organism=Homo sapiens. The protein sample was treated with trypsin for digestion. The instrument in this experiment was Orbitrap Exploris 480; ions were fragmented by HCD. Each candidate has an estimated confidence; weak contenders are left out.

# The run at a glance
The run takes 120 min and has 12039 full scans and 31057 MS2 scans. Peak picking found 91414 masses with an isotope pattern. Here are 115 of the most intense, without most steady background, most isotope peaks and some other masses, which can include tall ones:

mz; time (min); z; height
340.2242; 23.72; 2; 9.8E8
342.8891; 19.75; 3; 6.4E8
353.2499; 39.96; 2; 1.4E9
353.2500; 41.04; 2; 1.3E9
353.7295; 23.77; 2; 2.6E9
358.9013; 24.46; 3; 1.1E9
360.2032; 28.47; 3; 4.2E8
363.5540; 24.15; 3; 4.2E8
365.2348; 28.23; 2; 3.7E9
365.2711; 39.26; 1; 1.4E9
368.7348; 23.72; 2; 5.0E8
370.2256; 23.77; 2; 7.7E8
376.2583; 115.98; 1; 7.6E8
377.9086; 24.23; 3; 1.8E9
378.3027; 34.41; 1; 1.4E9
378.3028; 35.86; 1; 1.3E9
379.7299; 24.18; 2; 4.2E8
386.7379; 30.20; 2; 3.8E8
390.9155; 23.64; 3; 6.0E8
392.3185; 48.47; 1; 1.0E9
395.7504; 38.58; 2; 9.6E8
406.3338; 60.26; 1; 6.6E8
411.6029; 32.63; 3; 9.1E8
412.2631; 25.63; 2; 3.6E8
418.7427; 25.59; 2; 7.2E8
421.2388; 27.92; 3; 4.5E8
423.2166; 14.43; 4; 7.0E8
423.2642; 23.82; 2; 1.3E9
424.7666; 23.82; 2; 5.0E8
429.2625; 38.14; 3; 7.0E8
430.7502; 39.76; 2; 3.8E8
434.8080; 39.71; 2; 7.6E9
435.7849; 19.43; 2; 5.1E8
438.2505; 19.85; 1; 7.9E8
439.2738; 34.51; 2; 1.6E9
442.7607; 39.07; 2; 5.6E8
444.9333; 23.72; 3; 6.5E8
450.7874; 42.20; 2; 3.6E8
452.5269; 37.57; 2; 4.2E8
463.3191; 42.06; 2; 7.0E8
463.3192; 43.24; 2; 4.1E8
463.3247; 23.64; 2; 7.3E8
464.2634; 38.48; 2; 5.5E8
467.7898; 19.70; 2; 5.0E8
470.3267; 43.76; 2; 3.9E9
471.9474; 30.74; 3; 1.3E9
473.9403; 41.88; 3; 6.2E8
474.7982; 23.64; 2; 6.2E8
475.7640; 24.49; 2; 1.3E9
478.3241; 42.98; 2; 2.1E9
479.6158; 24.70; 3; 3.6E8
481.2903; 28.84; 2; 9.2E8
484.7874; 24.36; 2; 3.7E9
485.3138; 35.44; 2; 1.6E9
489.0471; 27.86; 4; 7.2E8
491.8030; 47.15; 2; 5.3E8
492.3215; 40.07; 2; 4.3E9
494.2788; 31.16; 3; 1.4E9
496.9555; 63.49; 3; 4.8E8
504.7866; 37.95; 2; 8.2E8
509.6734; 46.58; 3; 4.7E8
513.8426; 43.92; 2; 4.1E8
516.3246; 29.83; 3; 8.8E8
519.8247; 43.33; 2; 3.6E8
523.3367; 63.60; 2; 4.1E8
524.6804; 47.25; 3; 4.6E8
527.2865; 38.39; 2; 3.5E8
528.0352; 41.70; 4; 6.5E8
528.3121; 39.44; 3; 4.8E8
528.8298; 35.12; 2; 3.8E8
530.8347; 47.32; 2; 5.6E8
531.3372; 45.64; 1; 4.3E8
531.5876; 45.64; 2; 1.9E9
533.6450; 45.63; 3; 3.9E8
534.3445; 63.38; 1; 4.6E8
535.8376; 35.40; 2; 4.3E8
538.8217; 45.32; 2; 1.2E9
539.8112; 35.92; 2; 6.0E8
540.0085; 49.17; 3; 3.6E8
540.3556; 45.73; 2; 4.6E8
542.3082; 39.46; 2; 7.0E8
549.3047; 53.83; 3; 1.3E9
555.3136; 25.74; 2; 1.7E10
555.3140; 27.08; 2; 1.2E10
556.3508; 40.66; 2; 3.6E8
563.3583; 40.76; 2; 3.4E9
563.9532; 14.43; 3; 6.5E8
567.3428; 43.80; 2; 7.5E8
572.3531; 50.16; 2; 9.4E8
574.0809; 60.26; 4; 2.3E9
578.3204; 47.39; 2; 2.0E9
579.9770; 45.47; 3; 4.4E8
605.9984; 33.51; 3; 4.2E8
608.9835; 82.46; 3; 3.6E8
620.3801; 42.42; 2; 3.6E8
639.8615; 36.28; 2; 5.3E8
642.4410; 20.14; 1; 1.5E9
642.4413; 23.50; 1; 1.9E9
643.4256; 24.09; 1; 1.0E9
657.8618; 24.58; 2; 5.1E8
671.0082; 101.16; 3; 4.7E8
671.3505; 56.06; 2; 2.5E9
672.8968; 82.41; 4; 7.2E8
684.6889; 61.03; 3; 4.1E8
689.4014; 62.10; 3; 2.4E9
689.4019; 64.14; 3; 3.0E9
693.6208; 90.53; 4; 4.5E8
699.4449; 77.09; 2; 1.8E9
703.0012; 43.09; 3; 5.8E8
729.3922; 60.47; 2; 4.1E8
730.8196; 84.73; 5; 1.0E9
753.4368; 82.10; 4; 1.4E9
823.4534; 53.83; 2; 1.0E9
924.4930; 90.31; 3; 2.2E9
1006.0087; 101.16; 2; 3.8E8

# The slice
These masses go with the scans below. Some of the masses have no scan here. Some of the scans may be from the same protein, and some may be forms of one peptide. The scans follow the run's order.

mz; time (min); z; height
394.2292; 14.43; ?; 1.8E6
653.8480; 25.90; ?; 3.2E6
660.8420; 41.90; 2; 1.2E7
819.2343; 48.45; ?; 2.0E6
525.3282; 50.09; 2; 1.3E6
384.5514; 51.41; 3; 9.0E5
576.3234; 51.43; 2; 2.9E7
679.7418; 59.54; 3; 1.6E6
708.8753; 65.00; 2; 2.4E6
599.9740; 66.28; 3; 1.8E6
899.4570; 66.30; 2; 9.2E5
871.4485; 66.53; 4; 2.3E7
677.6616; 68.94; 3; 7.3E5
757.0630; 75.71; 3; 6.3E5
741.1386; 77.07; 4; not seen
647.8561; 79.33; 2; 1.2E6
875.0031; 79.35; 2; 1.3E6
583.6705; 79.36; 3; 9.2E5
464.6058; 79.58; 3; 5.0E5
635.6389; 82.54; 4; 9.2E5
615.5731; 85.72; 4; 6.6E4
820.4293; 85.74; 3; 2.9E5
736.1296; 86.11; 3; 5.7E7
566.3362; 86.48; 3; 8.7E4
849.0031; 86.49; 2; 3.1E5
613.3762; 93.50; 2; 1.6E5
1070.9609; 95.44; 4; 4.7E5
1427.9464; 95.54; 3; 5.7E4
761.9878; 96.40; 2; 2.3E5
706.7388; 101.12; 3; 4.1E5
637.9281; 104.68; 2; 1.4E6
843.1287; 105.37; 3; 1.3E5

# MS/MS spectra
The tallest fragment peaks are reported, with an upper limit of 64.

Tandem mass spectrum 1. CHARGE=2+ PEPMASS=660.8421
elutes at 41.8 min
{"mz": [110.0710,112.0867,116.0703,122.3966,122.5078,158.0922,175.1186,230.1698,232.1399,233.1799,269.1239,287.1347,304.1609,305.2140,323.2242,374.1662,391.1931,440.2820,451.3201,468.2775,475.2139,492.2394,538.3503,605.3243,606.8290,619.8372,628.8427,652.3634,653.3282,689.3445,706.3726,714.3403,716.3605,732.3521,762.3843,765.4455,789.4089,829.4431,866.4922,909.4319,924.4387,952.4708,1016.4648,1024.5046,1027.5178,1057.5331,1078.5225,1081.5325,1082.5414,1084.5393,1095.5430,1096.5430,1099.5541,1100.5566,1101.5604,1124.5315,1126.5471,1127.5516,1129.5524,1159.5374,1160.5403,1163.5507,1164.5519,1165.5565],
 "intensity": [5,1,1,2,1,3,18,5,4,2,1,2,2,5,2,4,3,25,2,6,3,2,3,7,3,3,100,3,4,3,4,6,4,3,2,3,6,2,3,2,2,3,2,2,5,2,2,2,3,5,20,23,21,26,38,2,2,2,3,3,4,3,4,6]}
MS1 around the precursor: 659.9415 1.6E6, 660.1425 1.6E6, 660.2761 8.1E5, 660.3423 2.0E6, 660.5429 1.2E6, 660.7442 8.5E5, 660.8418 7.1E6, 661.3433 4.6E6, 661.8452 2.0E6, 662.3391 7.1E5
Sequence: [+304.2071]-YM[+15.9949]TITSER [0.99]
Annotated peaks:
y1	175.1186
y2	304.1609
y3	391.1931
y4	492.2394
y5	605.3243
y6	706.3726
b1	468.2775
b3	716.3605
b4	829.4431
y1-NH3	158.0922
y2-NH3	287.1347
y3-NH3	374.1662
y4-NH3	475.2139
y6-NH3	689.3445
y7-CH4SO	789.4089
b3-CH4SO	652.3634
b4-CH4SO	765.4455
b5-CH4SO	866.4922
a1	440.2820
precursor-CH4SO(2+)	628.8427
R-NH3 immonium	112.0867
intact tag	305.2140

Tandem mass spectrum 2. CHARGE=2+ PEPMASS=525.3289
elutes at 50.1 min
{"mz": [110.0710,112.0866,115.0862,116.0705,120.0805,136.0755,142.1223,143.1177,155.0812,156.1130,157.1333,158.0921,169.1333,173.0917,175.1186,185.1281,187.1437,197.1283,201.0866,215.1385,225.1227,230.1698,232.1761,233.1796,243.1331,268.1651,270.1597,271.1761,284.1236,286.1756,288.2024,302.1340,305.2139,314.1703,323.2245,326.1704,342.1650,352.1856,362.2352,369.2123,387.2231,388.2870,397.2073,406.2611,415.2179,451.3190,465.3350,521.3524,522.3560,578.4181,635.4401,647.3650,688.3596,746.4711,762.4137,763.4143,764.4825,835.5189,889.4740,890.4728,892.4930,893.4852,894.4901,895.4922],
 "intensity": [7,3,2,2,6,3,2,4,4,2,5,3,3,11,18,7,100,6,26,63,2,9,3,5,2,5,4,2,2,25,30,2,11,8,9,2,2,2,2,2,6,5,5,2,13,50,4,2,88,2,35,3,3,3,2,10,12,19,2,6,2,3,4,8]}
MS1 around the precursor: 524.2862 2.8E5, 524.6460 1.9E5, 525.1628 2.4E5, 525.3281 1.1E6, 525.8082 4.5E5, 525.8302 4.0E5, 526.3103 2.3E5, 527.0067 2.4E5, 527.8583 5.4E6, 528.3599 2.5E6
Sequence: TLAEIAK[+304.2071] [0.98]
Annotated peaks:
y1	451.3190
y2	522.3560
y3	635.4401
y4	764.4825
y5	835.5189
b2	215.1385
b3	286.1756
b4	415.2179
y4-H2O	746.4711
b2-H2O	197.1283
b3-H2O	268.1651
b4-H2O	397.2073
a2	187.1437
a4	387.2231
internal LA-CO	157.1333
internal AE-CO	173.0917
internal LA	185.1281
internal AE	201.0866
internal EI-H2O	225.1227
internal EI	243.1331
internal LAE	314.1703
intact tag	305.2139

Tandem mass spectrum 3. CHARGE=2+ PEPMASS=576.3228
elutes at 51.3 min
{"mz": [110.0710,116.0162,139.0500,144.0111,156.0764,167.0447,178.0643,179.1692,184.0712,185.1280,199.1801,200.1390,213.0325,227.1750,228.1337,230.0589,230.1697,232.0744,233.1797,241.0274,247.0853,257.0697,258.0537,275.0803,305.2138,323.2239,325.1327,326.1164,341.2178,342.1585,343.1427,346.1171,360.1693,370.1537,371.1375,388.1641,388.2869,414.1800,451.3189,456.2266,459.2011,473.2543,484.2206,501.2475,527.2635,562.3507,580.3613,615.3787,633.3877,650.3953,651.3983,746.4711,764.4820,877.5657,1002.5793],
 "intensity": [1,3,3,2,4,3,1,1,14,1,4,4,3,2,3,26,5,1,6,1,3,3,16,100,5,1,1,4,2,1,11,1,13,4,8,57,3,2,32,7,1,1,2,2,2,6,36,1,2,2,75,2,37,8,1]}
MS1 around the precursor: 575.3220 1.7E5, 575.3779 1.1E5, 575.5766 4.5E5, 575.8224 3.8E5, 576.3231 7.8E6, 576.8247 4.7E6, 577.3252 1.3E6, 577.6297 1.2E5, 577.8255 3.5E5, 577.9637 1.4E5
Sequence: C[+57.0215]NLLAEK[+304.2071] [0.99]
Annotated peaks:
y1	451.3189
y2	580.3613
y3	651.3983
y4	764.4820
y5	877.5657
b2	275.0803
b3	388.1641
b4	501.2475
y2-H2O	562.3507
y3-H2O	633.3877
y4-H2O	746.4711
b2-H2O	257.0697
b2-NH3	258.0537
b3-H2O	370.1537
b3-NH3	371.1375
b4-NH3	484.2206
a2	247.0853
a3	360.1693
a4	473.2543
internal LA	185.1280
internal LL-CO	199.1801
internal NL-CO	200.1390
internal LL	227.1750
internal NL	228.1337
internal NLL	341.2178
intact tag	305.2138

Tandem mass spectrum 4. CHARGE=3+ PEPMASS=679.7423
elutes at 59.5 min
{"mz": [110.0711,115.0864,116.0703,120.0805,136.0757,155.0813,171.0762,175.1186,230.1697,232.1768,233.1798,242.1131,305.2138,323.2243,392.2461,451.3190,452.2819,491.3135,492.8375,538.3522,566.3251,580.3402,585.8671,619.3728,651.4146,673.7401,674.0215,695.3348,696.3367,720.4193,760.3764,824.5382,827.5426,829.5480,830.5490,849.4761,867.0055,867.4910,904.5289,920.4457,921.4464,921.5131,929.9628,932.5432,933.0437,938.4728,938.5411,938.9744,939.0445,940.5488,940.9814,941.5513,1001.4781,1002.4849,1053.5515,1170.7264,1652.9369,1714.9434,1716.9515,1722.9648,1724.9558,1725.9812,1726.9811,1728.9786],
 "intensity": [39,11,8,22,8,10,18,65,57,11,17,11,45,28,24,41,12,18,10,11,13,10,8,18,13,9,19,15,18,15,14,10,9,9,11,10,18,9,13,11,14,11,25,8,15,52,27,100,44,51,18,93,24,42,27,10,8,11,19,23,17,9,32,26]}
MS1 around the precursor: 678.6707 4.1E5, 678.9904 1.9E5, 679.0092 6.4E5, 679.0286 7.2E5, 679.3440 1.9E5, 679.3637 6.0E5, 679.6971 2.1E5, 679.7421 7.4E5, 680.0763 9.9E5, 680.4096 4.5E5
Sequence: none found

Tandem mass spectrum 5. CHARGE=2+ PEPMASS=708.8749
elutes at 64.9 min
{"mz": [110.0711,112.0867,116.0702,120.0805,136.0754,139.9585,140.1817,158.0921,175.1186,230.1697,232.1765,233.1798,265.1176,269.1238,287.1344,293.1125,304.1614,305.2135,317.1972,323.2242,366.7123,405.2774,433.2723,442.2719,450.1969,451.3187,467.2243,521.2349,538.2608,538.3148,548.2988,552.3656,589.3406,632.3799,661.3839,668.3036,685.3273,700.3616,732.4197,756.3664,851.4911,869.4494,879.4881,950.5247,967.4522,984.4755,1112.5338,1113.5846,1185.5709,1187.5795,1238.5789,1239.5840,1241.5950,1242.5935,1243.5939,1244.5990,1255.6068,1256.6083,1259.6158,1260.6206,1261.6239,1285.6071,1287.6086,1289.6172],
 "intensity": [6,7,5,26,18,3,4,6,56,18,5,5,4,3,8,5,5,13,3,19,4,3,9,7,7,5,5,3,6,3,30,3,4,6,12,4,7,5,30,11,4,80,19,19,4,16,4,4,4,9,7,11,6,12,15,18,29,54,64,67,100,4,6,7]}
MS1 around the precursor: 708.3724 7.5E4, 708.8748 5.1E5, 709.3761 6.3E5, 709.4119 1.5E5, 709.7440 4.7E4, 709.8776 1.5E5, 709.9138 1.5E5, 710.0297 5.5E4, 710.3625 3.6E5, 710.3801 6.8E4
Sequence: [+304.2071]-QDIAFAYQ[+0.9840]R [0.99]
Annotated peaks:
y1	175.1186
y2	304.1614
y3	467.2243
y4	538.2608
y5	685.3273
y6	756.3664
y7	869.4494
y8	984.4755
b1	433.2723
b2	548.2988
b3	661.3839
b4	732.4197
b5	879.4881
b6	950.5247
b7	1113.5846
y1-NH3	158.0921
y2-NH3	287.1344
y3-NH3	450.1969
y4-NH3	521.2349
y5-NH3	668.3036
y8-NH3	967.4522
a1	405.2774
a5	851.4911
precursor-NH3(2+)	700.3616
internal YQ[+0.9840]-CO	265.1176
internal YQ[+0.9840]	293.1125
R-NH3 immonium	112.0867
F immonium	120.0805
Y immonium	136.0754
intact tag	305.2135

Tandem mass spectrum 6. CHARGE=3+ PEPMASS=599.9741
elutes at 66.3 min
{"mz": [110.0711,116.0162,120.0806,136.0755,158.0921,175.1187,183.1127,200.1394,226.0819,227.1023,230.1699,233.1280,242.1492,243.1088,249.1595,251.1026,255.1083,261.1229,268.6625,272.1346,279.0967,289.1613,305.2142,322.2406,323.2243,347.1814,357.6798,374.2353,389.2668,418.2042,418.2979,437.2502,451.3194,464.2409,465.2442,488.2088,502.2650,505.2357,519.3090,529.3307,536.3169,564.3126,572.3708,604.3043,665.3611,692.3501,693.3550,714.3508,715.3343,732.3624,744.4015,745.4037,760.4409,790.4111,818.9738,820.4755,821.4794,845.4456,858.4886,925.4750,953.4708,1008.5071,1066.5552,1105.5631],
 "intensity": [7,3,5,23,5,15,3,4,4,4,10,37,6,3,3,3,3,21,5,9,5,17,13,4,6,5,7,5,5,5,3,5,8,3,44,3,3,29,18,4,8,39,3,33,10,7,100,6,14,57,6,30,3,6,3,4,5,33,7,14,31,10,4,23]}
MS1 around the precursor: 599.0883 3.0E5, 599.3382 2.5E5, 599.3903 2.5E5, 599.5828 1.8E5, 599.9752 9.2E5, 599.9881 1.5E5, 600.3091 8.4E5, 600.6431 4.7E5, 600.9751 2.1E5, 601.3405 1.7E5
Sequence: [+304.2071]-C[+57.0215]VEPYIQVSENR [0.99]
Annotated peaks:
y1	175.1187
y2	289.1613
y3	418.2042
y4	505.2357
y5	604.3043
y6	732.3624
y7	845.4456
y8	1008.5071
y9	1105.5631
b1	465.2442
b2	564.3126
b3	693.3550
b4	790.4111
b5	953.4708
b6	1066.5552
y1-NH3	158.0921
y2-NH3	272.1346
y4-NH3	488.2088
y6-H2O	714.3508
y6-NH3	715.3343
y6-H2O(2+)	357.6798
a1	437.2502
a2	536.3169
a3	665.3611
a5	925.4750
internal EP	227.1023
internal PY-CO	233.1280
internal IQ	242.1492
internal PY	261.1229
internal PYIQ	502.2650
Y immonium	136.0755
intact tag	305.2142

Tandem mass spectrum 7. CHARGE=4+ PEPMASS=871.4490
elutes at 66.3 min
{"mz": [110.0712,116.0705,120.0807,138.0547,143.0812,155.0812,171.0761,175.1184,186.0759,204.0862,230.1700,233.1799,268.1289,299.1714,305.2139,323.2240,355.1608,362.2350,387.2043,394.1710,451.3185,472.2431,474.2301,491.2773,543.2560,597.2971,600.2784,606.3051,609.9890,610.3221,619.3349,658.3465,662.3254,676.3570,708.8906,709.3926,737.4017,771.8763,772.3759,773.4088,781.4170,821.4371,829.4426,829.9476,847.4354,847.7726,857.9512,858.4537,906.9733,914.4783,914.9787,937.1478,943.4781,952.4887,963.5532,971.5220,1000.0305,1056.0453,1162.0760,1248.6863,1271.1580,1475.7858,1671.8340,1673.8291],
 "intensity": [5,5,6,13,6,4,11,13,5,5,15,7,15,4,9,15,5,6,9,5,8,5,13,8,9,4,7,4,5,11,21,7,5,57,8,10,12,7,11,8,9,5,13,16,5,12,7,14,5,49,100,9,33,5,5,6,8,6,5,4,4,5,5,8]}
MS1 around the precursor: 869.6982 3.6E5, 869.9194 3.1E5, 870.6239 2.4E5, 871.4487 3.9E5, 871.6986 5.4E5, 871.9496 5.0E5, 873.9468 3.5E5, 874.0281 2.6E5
Sequence: no peptide assigned

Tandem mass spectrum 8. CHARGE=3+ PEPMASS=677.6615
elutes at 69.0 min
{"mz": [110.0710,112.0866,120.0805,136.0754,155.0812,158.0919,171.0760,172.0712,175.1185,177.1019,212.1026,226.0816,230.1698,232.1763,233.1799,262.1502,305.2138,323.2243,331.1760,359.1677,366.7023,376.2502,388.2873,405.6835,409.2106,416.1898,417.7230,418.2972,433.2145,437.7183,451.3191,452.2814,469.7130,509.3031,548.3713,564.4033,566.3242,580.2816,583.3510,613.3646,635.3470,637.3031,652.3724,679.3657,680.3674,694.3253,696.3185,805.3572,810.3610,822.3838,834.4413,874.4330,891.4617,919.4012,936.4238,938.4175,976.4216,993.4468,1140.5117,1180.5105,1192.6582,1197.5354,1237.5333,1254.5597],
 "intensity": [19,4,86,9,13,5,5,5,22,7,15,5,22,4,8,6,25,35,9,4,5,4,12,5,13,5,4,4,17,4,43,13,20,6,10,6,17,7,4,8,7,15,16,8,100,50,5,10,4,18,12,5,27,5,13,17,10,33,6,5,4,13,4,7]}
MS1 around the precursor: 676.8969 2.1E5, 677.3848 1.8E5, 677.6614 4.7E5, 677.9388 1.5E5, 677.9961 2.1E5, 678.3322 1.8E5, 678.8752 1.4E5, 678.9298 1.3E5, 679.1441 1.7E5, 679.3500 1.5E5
Sequence: [+304.2071]-FGGNPGGFGNQGGFGNSR [0.99]
Annotated peaks:
y1	175.1185
y2	262.1502
y4	433.2145
y5	580.2816
y6	637.3031
y7	694.3253
y8	822.3838
y9	936.4238
y10	993.4468
y11	1140.5117
y12	1197.5354
y13	1254.5597
b1	452.2814
b2	509.3031
b3	566.3242
b4	680.3674
b6	834.4413
b7	891.4617
y1-NH3	158.0919
y3-NH3	359.1677
y4-NH3	416.1898
y8-NH3	805.3572
y9-NH3	919.4012
y10-NH3	976.4216
y12-NH3	1180.5105
y13-NH3	1237.5333
b7-NH3	874.4330
a4	652.3724
internal PG	155.0812
internal GN	172.0712
internal NP	212.1026
R-NH3 immonium	112.0866
F immonium	120.0805
intact tag	305.2138

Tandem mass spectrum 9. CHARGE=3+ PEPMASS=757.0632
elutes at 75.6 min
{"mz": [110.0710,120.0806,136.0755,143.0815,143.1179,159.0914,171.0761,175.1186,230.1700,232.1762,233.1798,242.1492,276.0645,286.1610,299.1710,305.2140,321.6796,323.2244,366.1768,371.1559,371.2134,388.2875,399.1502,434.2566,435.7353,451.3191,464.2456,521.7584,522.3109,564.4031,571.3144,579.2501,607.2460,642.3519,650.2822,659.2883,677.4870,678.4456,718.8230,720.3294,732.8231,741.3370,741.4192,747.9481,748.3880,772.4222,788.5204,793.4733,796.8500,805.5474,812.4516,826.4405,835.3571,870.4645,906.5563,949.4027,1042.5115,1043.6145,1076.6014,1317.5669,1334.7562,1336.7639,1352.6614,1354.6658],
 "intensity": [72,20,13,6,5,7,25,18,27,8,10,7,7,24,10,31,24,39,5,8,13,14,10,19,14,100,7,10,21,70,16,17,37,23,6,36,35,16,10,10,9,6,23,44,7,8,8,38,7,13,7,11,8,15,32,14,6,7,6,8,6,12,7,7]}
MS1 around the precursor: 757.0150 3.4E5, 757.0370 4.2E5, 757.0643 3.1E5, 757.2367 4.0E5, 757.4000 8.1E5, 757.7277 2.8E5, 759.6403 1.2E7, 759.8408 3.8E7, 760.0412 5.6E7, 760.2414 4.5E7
Sequence: [+304.2071]-EHAVEGDC[+57.0215]DFQLLK[+304.2071] [0.99]
Annotated peaks:
y1	451.3191
y2	564.4031
y3	677.4870
y4	805.5474
b1	434.2566
b2	571.3144
b2(2+)	286.1610
b3	642.3519
b3(2+)	321.6796
b4	741.4192
b4(2+)	371.2134
b5	870.4645
b5(2+)	435.7353
b6(2+)	464.2456
b7	1042.5115
b7(2+)	521.7584
b9	1317.5669
b9(2+)	659.2883
b10(2+)	732.8231
b11(2+)	796.8500
y4-NH3	788.5204
b9-H2O(2+)	650.2822
internal QL	242.1492
internal DC[+57.0215]	276.0645
H immonium	110.0710
F immonium	120.0806
intact tag	305.2140

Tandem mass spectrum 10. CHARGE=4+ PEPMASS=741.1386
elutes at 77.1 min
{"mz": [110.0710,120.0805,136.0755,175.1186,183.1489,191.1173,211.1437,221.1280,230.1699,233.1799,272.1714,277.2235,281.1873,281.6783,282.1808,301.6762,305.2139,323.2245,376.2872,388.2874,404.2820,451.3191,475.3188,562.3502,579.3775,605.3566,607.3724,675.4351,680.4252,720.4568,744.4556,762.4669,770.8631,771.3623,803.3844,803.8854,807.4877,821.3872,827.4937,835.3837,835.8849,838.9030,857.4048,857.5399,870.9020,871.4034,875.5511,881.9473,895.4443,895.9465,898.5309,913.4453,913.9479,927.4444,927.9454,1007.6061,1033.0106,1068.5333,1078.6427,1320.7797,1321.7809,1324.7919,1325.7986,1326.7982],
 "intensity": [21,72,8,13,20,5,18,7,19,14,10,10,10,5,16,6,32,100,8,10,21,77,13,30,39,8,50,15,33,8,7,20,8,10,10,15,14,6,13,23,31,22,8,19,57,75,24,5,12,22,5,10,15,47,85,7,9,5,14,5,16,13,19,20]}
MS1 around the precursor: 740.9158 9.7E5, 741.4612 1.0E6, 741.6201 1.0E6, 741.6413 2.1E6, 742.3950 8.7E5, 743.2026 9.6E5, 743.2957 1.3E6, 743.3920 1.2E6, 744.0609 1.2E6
Sequence: [+304.2071]-KGDTFSC[+57.0215]M[+15.9949]VGHEALPLAFTQK[+304.2071] [0.90] / K[+304.2071]GDTFSC[+57.0215]M[+15.9949]VGHEALPLAFTQK[+304.2071] [0.10]
Annotated peaks (first sequence):
y1	451.3191
y2	579.3775
y3	680.4252
y4	827.4937
y5	898.5309
b3	605.3566
b11(2+)	770.8631
b12(2+)	835.3837
b13(2+)	870.9020
b14(2+)	927.4444
y2-NH3	562.3502
y2-NH3(2+)	281.6783
internal ALP	282.1808
H immonium	110.0710
F immonium	120.0805
intact tag	305.2139
b11(2+) isotope	771.3623
b12(2+) isotope	835.8849
b13(2+) isotope	871.4034
b14(2+) isotope	927.9454

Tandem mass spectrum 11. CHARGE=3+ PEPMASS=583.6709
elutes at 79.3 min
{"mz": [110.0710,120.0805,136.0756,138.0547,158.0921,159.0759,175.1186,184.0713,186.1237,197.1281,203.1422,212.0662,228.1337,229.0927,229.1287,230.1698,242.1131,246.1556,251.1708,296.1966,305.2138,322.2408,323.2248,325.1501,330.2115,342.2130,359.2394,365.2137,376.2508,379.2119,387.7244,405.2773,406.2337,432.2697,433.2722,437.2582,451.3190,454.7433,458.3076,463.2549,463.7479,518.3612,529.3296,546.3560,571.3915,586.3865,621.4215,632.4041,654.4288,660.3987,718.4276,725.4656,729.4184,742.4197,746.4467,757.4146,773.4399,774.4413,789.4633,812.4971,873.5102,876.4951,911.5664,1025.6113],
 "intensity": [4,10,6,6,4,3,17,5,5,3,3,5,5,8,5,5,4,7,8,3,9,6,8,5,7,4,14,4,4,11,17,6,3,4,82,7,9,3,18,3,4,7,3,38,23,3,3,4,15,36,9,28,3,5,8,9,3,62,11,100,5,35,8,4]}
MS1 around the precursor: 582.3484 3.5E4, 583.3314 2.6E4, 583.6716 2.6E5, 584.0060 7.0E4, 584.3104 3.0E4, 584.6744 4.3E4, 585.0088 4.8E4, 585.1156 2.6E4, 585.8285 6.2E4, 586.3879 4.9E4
Sequence: [+304.2071]-QINNVSAM[+15.9949]LVLAR [0.99]
Annotated peaks:
y1	175.1186
y2	246.1556
y3	359.2394
y4	458.3076
y5	571.3915
y6	718.4276
y7	789.4633
y8	876.4951
b1	433.2722
b2	546.3560
b3	660.3987
b4	774.4413
b5	873.5102
y1-NH3	158.0921
y2-NH3	229.1287
y3-NH3	342.2130
y6-CH4SO	654.4288
y7-CH4SO	725.4656
y8-CH4SO	812.4971
y9-CH4SO	911.5664
y10-CH4SO	1025.6113
b2-NH3	529.3296
b4-NH3	757.4146
a1	405.2773
a2	518.3612
a3	632.4041
a4	746.4467
internal SA	159.0759
internal IN	228.1337
internal NN	229.0927
intact tag	305.2138

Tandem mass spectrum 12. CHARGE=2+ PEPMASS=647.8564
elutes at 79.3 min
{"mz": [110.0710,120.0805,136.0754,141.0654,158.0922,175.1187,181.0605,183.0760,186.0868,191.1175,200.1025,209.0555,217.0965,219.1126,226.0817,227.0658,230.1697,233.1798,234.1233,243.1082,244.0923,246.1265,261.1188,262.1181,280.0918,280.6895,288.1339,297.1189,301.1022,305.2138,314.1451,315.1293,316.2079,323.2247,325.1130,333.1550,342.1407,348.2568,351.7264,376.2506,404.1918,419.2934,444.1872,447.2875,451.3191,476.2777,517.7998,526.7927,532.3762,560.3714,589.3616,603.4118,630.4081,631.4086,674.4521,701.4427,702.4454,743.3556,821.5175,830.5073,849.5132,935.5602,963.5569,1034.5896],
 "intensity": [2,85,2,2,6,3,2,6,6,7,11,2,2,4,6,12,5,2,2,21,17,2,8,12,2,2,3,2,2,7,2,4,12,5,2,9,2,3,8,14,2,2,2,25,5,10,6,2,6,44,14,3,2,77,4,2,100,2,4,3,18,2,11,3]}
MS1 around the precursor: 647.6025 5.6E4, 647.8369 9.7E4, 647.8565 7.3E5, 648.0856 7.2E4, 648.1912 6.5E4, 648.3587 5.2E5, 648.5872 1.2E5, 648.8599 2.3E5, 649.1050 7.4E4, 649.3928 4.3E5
Sequence: [+304.2071]-AALAAFNAQN [0.99]
Annotated peaks:
y2	261.1188
b1	376.2506
b2	447.2875
b3	560.3714
b4	631.4086
b5	702.4454
b6	849.5132
b7	963.5569
b8	1034.5896
y2-H2O	243.1082
y2-NH3	244.0923
y3-H2O	314.1451
y3-NH3	315.1293
a1	348.2568
a2	419.2934
a3	532.3762
a4	603.4118
a5	674.4521
a6	821.5175
a7	935.5602
internal NA-CO	158.0922
internal NA	186.0868
internal AF-CO	191.1175
internal AQ	200.1025
internal AF	219.1126
internal FN-CO	234.1233
internal FN	262.1181
internal AFN	333.1550
internal AAFN	404.1918
F immonium	120.0805
intact tag	305.2138

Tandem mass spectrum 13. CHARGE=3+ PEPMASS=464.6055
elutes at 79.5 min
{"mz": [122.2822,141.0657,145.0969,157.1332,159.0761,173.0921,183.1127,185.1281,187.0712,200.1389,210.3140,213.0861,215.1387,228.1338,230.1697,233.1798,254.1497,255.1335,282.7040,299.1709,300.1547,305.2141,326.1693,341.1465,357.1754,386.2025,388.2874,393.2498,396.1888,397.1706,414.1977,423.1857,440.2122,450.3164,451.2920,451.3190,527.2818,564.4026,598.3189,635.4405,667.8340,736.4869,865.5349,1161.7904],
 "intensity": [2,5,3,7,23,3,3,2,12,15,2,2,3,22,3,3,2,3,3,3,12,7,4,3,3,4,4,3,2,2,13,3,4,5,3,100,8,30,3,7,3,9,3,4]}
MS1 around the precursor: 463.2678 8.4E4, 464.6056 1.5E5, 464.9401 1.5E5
Sequence: DALNIETAIK[+304.2071] [0.99]
Annotated peaks:
y1	451.3190
y2	564.4026
y2(2+)	282.7040
y3	635.4405
y4	736.4869
y5	865.5349
b2	187.0712
b3	300.1547
b4	414.1977
b5	527.2818
b4-H2O	396.1888
b4-NH3	397.1706
a2	159.0761
a4	386.2025
internal TA-CO	145.0969
internal AL-CO	157.1332
internal TA	173.0921
internal AL	185.1281
internal LN-CO	200.1389
internal LN	228.1338
internal ALN	299.1709
internal NIE	357.1754
intact tag	305.2141

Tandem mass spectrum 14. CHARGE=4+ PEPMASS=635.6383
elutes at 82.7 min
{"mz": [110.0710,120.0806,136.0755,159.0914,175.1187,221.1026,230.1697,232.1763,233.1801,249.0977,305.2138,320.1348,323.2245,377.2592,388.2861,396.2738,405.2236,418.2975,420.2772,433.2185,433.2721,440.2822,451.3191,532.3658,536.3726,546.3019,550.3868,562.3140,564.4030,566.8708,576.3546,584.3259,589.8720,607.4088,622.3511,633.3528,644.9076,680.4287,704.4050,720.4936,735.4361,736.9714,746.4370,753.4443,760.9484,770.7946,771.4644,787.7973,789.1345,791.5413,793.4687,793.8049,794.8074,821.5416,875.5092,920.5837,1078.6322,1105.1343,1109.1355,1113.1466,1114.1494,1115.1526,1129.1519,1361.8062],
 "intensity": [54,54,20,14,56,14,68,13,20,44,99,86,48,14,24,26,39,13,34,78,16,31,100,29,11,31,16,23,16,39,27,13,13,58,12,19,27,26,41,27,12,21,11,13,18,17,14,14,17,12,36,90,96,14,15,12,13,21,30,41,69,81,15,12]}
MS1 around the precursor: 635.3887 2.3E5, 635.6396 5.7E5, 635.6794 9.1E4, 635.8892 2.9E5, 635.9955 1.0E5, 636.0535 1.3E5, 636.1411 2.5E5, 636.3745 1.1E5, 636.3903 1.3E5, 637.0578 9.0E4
Sequence: [+304.2071]-QEALK[+304.2071]NDLVEALK[+304.2071]R [0.99]
Annotated peaks:
y1	175.1187
y4	791.5413
y4(2+)	396.2738
y5	920.5837
y7(2+)	566.8708
y9	1361.8062
b1	433.2721
b2	562.3140
b3	633.3528
b4	746.4370
b5(2+)	589.8720
b7(2+)	704.4050
b8(2+)	760.9484
intact tag	305.2138

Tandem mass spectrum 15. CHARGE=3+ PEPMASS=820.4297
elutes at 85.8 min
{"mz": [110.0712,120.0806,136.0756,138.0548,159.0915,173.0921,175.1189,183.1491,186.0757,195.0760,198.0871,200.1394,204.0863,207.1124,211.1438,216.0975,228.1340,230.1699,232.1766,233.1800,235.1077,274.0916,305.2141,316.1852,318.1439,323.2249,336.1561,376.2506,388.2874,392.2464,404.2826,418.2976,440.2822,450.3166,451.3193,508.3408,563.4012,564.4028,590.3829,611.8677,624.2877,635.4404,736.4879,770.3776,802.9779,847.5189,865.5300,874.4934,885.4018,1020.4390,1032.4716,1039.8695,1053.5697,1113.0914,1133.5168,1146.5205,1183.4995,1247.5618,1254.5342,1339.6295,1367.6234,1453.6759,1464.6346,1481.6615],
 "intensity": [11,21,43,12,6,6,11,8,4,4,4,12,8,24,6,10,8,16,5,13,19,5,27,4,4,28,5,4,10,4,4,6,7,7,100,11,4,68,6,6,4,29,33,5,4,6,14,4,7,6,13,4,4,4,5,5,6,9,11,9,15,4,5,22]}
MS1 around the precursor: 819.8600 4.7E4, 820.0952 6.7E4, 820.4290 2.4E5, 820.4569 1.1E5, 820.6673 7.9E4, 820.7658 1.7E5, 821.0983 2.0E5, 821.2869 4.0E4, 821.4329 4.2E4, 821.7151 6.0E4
Compared with scan 13, this peptide measures about 1067.47 Da heavier. Shared peaks include scan 13's y1, y2, y3, y4 and y5. Moved by the same mass: scan 13's b2 to 1254.5342 (b11 here), b3 to 1367.6234 (b12 here), b4 to 1481.6615 (b13 here).
Sequence: AYTNFDAERDALNIETAIK[+304.2071] [0.99]
Annotated peaks:
y1	451.3193
y2	564.4028
y3	635.4404
y4	736.4879
y5	865.5300
y13(2+)	874.4934
y17(2+)	1113.0914
b2	235.1077
b3	336.1561
b10	1183.4995
b11	1254.5342
b12	1367.6234
b13	1481.6615
y5-H2O	847.5189
b3-H2O	318.1439
b13-NH3	1464.6346
a2	207.1124
a12	1339.6295
a13	1453.6759
internal TA	173.0921
internal TN-H2O	198.0871
internal LN-CO	200.1394
internal TN	216.0975
internal LN	228.1340
F immonium	120.0806
Y immonium	136.0756
intact tag	305.2141

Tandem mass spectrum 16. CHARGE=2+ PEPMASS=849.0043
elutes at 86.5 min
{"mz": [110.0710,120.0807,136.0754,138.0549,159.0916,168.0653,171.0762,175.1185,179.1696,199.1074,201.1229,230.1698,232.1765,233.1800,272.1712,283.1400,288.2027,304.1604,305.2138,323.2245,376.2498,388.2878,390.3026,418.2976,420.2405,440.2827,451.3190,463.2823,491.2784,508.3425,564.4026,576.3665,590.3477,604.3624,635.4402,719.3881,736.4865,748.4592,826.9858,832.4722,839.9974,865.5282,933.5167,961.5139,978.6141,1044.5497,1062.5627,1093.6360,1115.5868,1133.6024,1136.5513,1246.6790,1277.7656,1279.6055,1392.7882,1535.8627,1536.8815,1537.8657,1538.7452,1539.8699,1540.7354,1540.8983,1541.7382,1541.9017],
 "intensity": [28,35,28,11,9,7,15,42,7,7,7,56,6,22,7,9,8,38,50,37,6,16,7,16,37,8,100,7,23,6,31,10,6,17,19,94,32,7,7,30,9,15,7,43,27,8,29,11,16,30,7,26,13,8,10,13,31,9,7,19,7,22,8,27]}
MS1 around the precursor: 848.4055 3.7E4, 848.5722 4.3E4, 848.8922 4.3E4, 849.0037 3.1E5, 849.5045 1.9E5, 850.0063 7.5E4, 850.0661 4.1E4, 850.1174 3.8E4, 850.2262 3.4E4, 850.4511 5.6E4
Relative to scan 13, this peptide measures about 305.20 Da heavier. Recurring here: scan 13's y1, y2, y3, y4 and y5. Moved by the same mass: that scan's b4 to 719.3881, b5 to 832.4722.
Sequence: [+304.2071]-DALN[+0.9840]IETAIK[+304.2071] [0.99]
Annotated peaks:
y1	451.3190
y2	564.4026
y3	635.4402
y4	736.4865
y5	865.5282
y6	978.6141
y7	1093.6360
y9	1277.7656
b1	420.2405
b2	491.2784
b3	604.3624
b4	719.3881
b5	832.4722
b6	961.5139
b7	1062.5627
b8	1133.6024
b9	1246.6790
b7-H2O	1044.5497
b8-H2O	1115.5868
a2	463.2823
a3	576.3665
a6	933.5167
precursor-H2O(2+)	839.9974
intact tag	305.2138

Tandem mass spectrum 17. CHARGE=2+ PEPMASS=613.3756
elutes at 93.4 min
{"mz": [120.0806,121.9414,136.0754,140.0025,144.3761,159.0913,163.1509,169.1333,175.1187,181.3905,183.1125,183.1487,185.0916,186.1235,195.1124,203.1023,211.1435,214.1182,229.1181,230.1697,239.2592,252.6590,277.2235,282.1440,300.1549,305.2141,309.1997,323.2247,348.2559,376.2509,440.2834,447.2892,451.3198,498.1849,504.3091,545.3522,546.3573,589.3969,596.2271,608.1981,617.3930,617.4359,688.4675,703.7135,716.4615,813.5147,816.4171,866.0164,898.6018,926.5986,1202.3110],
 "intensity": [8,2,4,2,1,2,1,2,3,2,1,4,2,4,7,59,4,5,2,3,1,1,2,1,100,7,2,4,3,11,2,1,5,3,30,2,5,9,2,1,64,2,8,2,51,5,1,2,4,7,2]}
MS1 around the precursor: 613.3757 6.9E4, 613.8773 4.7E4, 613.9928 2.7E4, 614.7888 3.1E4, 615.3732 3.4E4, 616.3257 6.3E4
Sequence: [+304.2071]-AQLVPLPPS [0.99]
Annotated peaks:
y2	203.1023
y3	300.1549
b1	376.2509
b2	504.3091
b3	617.3930
b4	716.4615
b5	813.5147
b6	926.5986
y2-H2O	185.0916
y3-H2O	282.1440
a1	348.2559
a3	589.3969
a4	688.4675
a6	898.6018
internal PL-CO	183.1487
internal PP	195.1124
internal PL	211.1435
intact tag	305.2141

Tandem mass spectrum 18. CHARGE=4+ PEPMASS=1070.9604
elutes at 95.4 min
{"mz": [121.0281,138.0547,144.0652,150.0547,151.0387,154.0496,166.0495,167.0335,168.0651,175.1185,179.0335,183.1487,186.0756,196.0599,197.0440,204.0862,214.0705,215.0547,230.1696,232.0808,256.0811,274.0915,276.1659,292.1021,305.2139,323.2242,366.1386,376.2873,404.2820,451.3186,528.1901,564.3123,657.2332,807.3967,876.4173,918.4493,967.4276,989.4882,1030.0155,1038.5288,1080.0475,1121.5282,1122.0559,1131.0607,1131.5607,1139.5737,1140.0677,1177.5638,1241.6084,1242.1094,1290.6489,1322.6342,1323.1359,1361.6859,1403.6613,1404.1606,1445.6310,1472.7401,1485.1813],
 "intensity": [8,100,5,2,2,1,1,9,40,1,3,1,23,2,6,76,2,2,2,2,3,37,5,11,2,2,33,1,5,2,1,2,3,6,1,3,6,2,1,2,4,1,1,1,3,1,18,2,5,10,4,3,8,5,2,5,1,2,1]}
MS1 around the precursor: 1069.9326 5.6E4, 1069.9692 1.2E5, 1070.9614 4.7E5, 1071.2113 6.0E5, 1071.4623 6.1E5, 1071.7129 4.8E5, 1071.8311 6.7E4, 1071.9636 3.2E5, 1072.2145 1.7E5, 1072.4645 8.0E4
Sequence: [+304.2071]-VC[+57.0215]QDC[+57.0215]PLLAPLN[+2204.7724]DTR [0.90]
Annotated peaks:
y1	175.1185
y2	276.1659
b1	404.2820
b2	564.3123
b4	807.3967
b5	967.4276
b7	1177.5638
b8	1290.6489
b9	1361.6859
a1	376.2873
ox HexNAc fragment	138.0547
ox HexNAc fragment	144.0652
ox HexNAc-2H2O	168.0651
ox HexNAc-H2O	186.0756
ox HexNAc	204.0862
ox NeuAc-H2O	274.0915
ox NeuAc	292.1021
ox HexHexNAc	366.1386
ox Hex2HexNAc	528.1901
ox HexHexNAcNeuAc	657.2332
Y0(2+)	1038.5288
Y1(2+)	1140.0677
Y2(2+)	1241.6084
Y3(2+)	1322.6342
Y4(2+)	1403.6613
intact tag	305.2139
Y2(2+) isotope	1242.1094
Y3(2+) isotope	1323.1359
Y4(2+) isotope	1404.1606

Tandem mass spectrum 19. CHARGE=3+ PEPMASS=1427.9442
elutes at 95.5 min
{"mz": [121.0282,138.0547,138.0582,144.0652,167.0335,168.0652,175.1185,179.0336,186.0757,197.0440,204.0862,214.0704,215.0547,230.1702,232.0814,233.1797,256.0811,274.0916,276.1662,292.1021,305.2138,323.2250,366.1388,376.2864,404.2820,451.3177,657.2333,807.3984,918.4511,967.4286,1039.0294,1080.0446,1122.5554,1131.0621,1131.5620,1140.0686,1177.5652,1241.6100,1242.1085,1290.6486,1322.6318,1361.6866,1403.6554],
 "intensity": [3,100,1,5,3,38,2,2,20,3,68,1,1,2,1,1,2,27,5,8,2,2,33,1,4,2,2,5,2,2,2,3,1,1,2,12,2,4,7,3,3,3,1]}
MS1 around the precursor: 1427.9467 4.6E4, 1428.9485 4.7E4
Sequence: [+304.2071]-VC[+57.0215]QDC[+57.0215]PLLAPLN[+2204.7724]DTR isolated at M+1 [0.90]
Annotated peaks:
y1	175.1185
y2	276.1662
b1	404.2820
b4	807.3984
b5	967.4286
b7	1177.5652
b8	1290.6486
b9	1361.6866
a1	376.2864
ox HexNAc fragment	138.0547
ox HexNAc fragment	144.0652
ox HexNAc-2H2O	168.0652
ox HexNAc-H2O	186.0757
ox HexNAc	204.0862
ox NeuAc-H2O	274.0916
ox NeuAc	292.1021
ox HexHexNAc	366.1388
ox HexHexNAcNeuAc	657.2333
Y1(2+)	1140.0686
Y2(2+)	1241.6100
Y3(2+)	1322.6318
Y4(2+)	1403.6554
intact tag	305.2138
Y2(2+) isotope	1242.1085

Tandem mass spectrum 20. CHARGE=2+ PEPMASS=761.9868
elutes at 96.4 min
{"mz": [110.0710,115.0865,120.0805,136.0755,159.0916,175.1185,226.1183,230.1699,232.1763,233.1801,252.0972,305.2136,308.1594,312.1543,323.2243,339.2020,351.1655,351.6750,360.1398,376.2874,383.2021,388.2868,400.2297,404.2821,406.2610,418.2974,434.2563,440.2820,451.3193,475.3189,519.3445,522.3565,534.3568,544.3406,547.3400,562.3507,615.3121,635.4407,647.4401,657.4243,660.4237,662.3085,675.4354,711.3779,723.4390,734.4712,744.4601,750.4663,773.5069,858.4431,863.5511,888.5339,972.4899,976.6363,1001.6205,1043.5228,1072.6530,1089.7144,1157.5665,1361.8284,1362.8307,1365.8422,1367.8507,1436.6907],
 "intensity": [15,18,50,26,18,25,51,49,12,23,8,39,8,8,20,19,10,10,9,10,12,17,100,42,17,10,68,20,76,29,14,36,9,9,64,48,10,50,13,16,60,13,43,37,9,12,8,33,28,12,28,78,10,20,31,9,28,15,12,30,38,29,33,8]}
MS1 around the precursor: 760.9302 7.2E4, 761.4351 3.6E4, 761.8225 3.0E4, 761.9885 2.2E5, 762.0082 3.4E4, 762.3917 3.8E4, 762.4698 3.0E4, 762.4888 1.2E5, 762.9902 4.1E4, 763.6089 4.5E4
Sequence: [+304.2071]-ELLLDLAK[+304.2071] [0.50] / [+304.2071]-ELILDIAK[+304.2071] [0.50]
Annotated peaks (first sequence):
y1	451.3193
y2	522.3565
y3	635.4407
y4	750.4663
y5	863.5511
y6	976.6363
y7	1089.7144
b1	434.2563
b2	547.3400
b3	660.4237
b4	773.5069
b5	888.5339
b6	1001.6205
b7	1072.6530
a1	406.2610
a2	519.3445
intact tag	305.2136

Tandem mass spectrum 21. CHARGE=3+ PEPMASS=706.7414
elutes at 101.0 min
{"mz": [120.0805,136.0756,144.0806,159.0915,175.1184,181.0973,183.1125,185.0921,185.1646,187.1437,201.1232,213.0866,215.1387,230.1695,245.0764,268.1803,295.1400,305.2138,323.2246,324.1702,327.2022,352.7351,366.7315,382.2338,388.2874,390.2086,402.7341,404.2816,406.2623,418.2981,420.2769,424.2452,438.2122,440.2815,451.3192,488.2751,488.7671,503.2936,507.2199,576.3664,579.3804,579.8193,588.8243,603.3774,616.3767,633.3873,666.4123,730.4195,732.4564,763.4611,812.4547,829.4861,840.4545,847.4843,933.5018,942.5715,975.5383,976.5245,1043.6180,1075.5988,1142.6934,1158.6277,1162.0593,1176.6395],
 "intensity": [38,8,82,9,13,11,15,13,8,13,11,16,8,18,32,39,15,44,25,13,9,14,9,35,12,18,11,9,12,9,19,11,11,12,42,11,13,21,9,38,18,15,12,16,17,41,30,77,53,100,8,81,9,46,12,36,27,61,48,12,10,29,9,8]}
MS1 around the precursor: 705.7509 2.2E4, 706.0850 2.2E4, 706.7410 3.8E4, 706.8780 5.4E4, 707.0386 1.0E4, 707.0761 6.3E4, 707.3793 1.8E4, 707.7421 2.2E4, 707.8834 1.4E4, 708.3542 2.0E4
Sequence: [+304.2071]-TK[+42.0106]GVDEVTIVNILTNR [0.90]
Annotated peaks:
y1	175.1184
y3	390.2086
y4	503.2936
y5	616.3767
y6	730.4195
y7	829.4861
y8	942.5715
y9	1043.6180
y10	1142.6934
b1	406.2623
b2	576.3664
b3	633.3873
b4	732.4564
b4(2+)	366.7315
b5	847.4843
b5(2+)	424.2452
b6	976.5245
b6(2+)	488.7671
b7	1075.5988
b8	1176.6395
b8(2+)	588.8243
y7-NH3	812.4547
b8-H2O	1158.6277
b8-H2O(2+)	579.8193
internal VT-H2O	183.1125
internal TI-CO	187.1437
internal VT	201.1232
internal TI	215.1387
internal DE	245.0764
internal K[+42.0106]GV	327.2022
intact tag	305.2138

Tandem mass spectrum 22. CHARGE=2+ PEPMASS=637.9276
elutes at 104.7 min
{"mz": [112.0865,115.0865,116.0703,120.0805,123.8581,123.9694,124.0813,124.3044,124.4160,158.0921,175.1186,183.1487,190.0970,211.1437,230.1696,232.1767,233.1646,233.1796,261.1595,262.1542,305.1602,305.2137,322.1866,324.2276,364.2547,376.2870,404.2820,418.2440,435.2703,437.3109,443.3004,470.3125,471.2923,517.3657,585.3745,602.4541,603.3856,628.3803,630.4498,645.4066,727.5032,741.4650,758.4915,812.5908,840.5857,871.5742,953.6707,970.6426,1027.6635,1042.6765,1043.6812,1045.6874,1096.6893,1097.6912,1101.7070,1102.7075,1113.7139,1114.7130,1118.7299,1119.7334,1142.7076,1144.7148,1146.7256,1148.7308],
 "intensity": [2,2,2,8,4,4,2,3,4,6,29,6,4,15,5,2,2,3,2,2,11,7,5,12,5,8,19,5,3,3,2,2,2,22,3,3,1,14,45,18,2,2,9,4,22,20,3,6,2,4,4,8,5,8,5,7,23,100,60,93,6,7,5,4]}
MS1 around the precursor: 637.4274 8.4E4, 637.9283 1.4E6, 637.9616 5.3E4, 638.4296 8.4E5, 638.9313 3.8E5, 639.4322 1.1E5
Sequence: [+304.2071]-VLLPLIFR [0.99]
Annotated peaks:
y1	175.1186
y2	322.1866
y3	435.2703
y5	645.4066
y6	758.4915
y7	871.5742
b1	404.2820
b2	517.3657
b3	630.4498
b4	727.5032
b5	840.5857
b6	953.6707
y1-NH3	158.0921
y2-NH3	305.1602
y3-NH3	418.2440
y5-NH3	628.3803
y6-NH3	741.4650
a1	376.2870
a3	602.4541
a5	812.5908
internal LLP	324.2276
internal LLPL	437.3109
internal PLIF	471.2923
R-NH3 immonium	112.0865
F immonium	120.0805
intact tag	305.2137

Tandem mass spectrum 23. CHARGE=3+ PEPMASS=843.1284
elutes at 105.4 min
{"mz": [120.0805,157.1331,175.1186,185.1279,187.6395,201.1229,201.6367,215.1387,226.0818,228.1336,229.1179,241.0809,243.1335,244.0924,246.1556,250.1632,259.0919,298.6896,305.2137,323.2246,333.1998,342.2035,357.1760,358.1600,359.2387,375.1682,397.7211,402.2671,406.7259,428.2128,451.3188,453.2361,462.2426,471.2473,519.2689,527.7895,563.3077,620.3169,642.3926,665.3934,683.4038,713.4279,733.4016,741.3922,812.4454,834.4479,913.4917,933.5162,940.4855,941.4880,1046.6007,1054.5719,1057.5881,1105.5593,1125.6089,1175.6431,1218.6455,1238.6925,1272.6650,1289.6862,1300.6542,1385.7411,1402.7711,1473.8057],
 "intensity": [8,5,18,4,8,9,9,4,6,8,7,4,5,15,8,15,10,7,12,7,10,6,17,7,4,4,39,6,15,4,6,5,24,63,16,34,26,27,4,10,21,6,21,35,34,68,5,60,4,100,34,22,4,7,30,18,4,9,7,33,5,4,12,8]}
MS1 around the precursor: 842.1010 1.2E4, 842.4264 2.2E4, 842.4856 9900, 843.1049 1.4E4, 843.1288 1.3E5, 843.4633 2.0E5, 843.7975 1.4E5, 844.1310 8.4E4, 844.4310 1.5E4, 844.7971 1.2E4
Sequence: [+304.2071]-PPPSEELALNELVTLTC[+57.0215]LAR [0.99]
Annotated peaks:
y1	175.1186
y2	246.1556
y3	359.2387
y4	519.2689
y5	620.3169
y6	733.4016
y7	834.4479
y8	933.5162
y9	1046.6007
y10	1175.6431
y11	1289.6862
y12	1402.7711
y13	1473.8057
b1	402.2671
b4	683.4038
b5	812.4454
b6	941.4880
b7	1054.5719
b8	1125.6089
b9	1238.6925
y11-NH3	1272.6650
y12-NH3	1385.7411
b4-H2O	665.3934
a6	913.4917
internal LA-CO	157.1331
internal LA	185.1279
internal VT	201.1229
internal TL	215.1387
internal NE-H2O	226.0818
internal LN	228.1336
internal EE-H2O	241.0809
internal EL	243.1335
internal NE	244.0924
internal EE	259.0919
internal ELV	342.2035
internal LNE	357.1760
internal LTC[+57.0215]	375.1682
internal ALNE	428.2128
intact tag	305.2137

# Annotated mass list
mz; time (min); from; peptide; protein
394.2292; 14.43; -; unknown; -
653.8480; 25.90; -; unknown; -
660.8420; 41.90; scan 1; [+304.2071]-YM[+15.9949]TITSER; EFEMP2
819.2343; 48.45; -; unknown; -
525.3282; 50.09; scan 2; TLAEIAK[+304.2071]; NONO (or a close relative)
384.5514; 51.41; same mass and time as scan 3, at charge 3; C[+57.0215]NLLAEK[+304.2071]; AHSG
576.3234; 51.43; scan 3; C[+57.0215]NLLAEK[+304.2071]; AHSG
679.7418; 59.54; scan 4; unknown; -
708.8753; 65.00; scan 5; [+304.2071]-QDIAFAYQ[+0.9840]R; ANXA2
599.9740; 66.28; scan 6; [+304.2071]-C[+57.0215]VEPYIQVSENR; EFEMP2
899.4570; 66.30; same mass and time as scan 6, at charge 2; [+304.2071]-C[+57.0215]VEPYIQVSENR; EFEMP2
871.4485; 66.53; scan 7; unknown; -
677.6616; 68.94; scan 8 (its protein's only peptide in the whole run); [+304.2071]-FGGNPGGFGNQGGFGNSR; TARDBP (rests on one peptide)
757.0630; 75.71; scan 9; [+304.2071]-EHAVEGDC[+57.0215]DFQLLK[+304.2071]; AHSG
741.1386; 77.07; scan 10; [+304.2071]-KGDTFSC[+57.0215]M[+15.9949]VGHEALPLAFTQK[+304.2071] (site uncertain); IGHA1
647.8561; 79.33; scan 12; [+304.2071]-AALAAFNAQN; AHSG
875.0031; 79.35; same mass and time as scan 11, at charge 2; [+304.2071]-QINNVSAM[+15.9949]LVLAR; EFEMP2
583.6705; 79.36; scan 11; [+304.2071]-QINNVSAM[+15.9949]LVLAR; EFEMP2
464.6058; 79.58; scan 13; DALNIETAIK[+304.2071]; ANXA2 (or a close relative)
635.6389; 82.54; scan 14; [+304.2071]-QEALK[+304.2071]NDLVEALK[+304.2071]R; CAPZB
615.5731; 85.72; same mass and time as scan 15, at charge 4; AYTNFDAERDALNIETAIK[+304.2071]; ANXA2 (or a close relative)
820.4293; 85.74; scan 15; AYTNFDAERDALNIETAIK[+304.2071]; ANXA2 (or a close relative)
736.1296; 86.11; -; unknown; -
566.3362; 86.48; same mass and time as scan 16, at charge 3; [+304.2071]-DALN[+0.9840]IETAIK[+304.2071]; ANXA2 (or a close relative)
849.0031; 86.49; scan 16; [+304.2071]-DALN[+0.9840]IETAIK[+304.2071]; ANXA2 (or a close relative)
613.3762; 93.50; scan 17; [+304.2071]-AQLVPLPPS; AHSG
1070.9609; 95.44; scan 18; [+304.2071]-VC[+57.0215]QDC[+57.0215]PLLAPLN[+2204.7724]DTR; AHSG
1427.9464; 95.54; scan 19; [+304.2071]-VC[+57.0215]QDC[+57.0215]PLLAPLN[+2204.7724]DTR isolated at M+1; AHSG
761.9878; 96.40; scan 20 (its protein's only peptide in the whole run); [+304.2071]-ELLLDLAK[+304.2071] (I or L uncertain); ACACA (or a close relative) (rests on one peptide)
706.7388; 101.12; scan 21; [+304.2071]-TK[+42.0106]GVDEVTIVNILTNR; ANXA2
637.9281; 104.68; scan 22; [+304.2071]-VLLPLIFR; SLC4A1
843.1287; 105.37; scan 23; [+304.2071]-PPPSEELALNELVTLTC[+57.0215]LAR; IGHA1 (or a close relative)

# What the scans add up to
- Scans 1, 6 and 11: 3 peptides of EGF-containing fibulin-like extracellular matrix protein 2 (EFEMP2, O95967). These scans cover residues 315-326, 347-354 and 391-403 of its 443 residues.
- Scans 3, 9, 12, 17, 18 and 19: 5 peptides of Alpha-2-HS-glycoprotein (AHSG, P02765). These scans cover residues 107-120, 145-159, 166-175, 188-196 and 219-225 of its 367 residues.
- Scans 5, 13, 15, 16 and 21: 4 peptides of Annexin A2 (ANXA2, P07355). These scans cover residues 29-63 and 69-77 of its 339 residues. 2 of the peptides could also come from a close relative.
- Scans 10 and 23: 2 peptides of Immunoglobulin heavy constant alpha 1 (IGHA1, P01876). These scans cover residues 234-253 and 307-327 of its 398 residues. 1 of the peptides could also come from a close relative.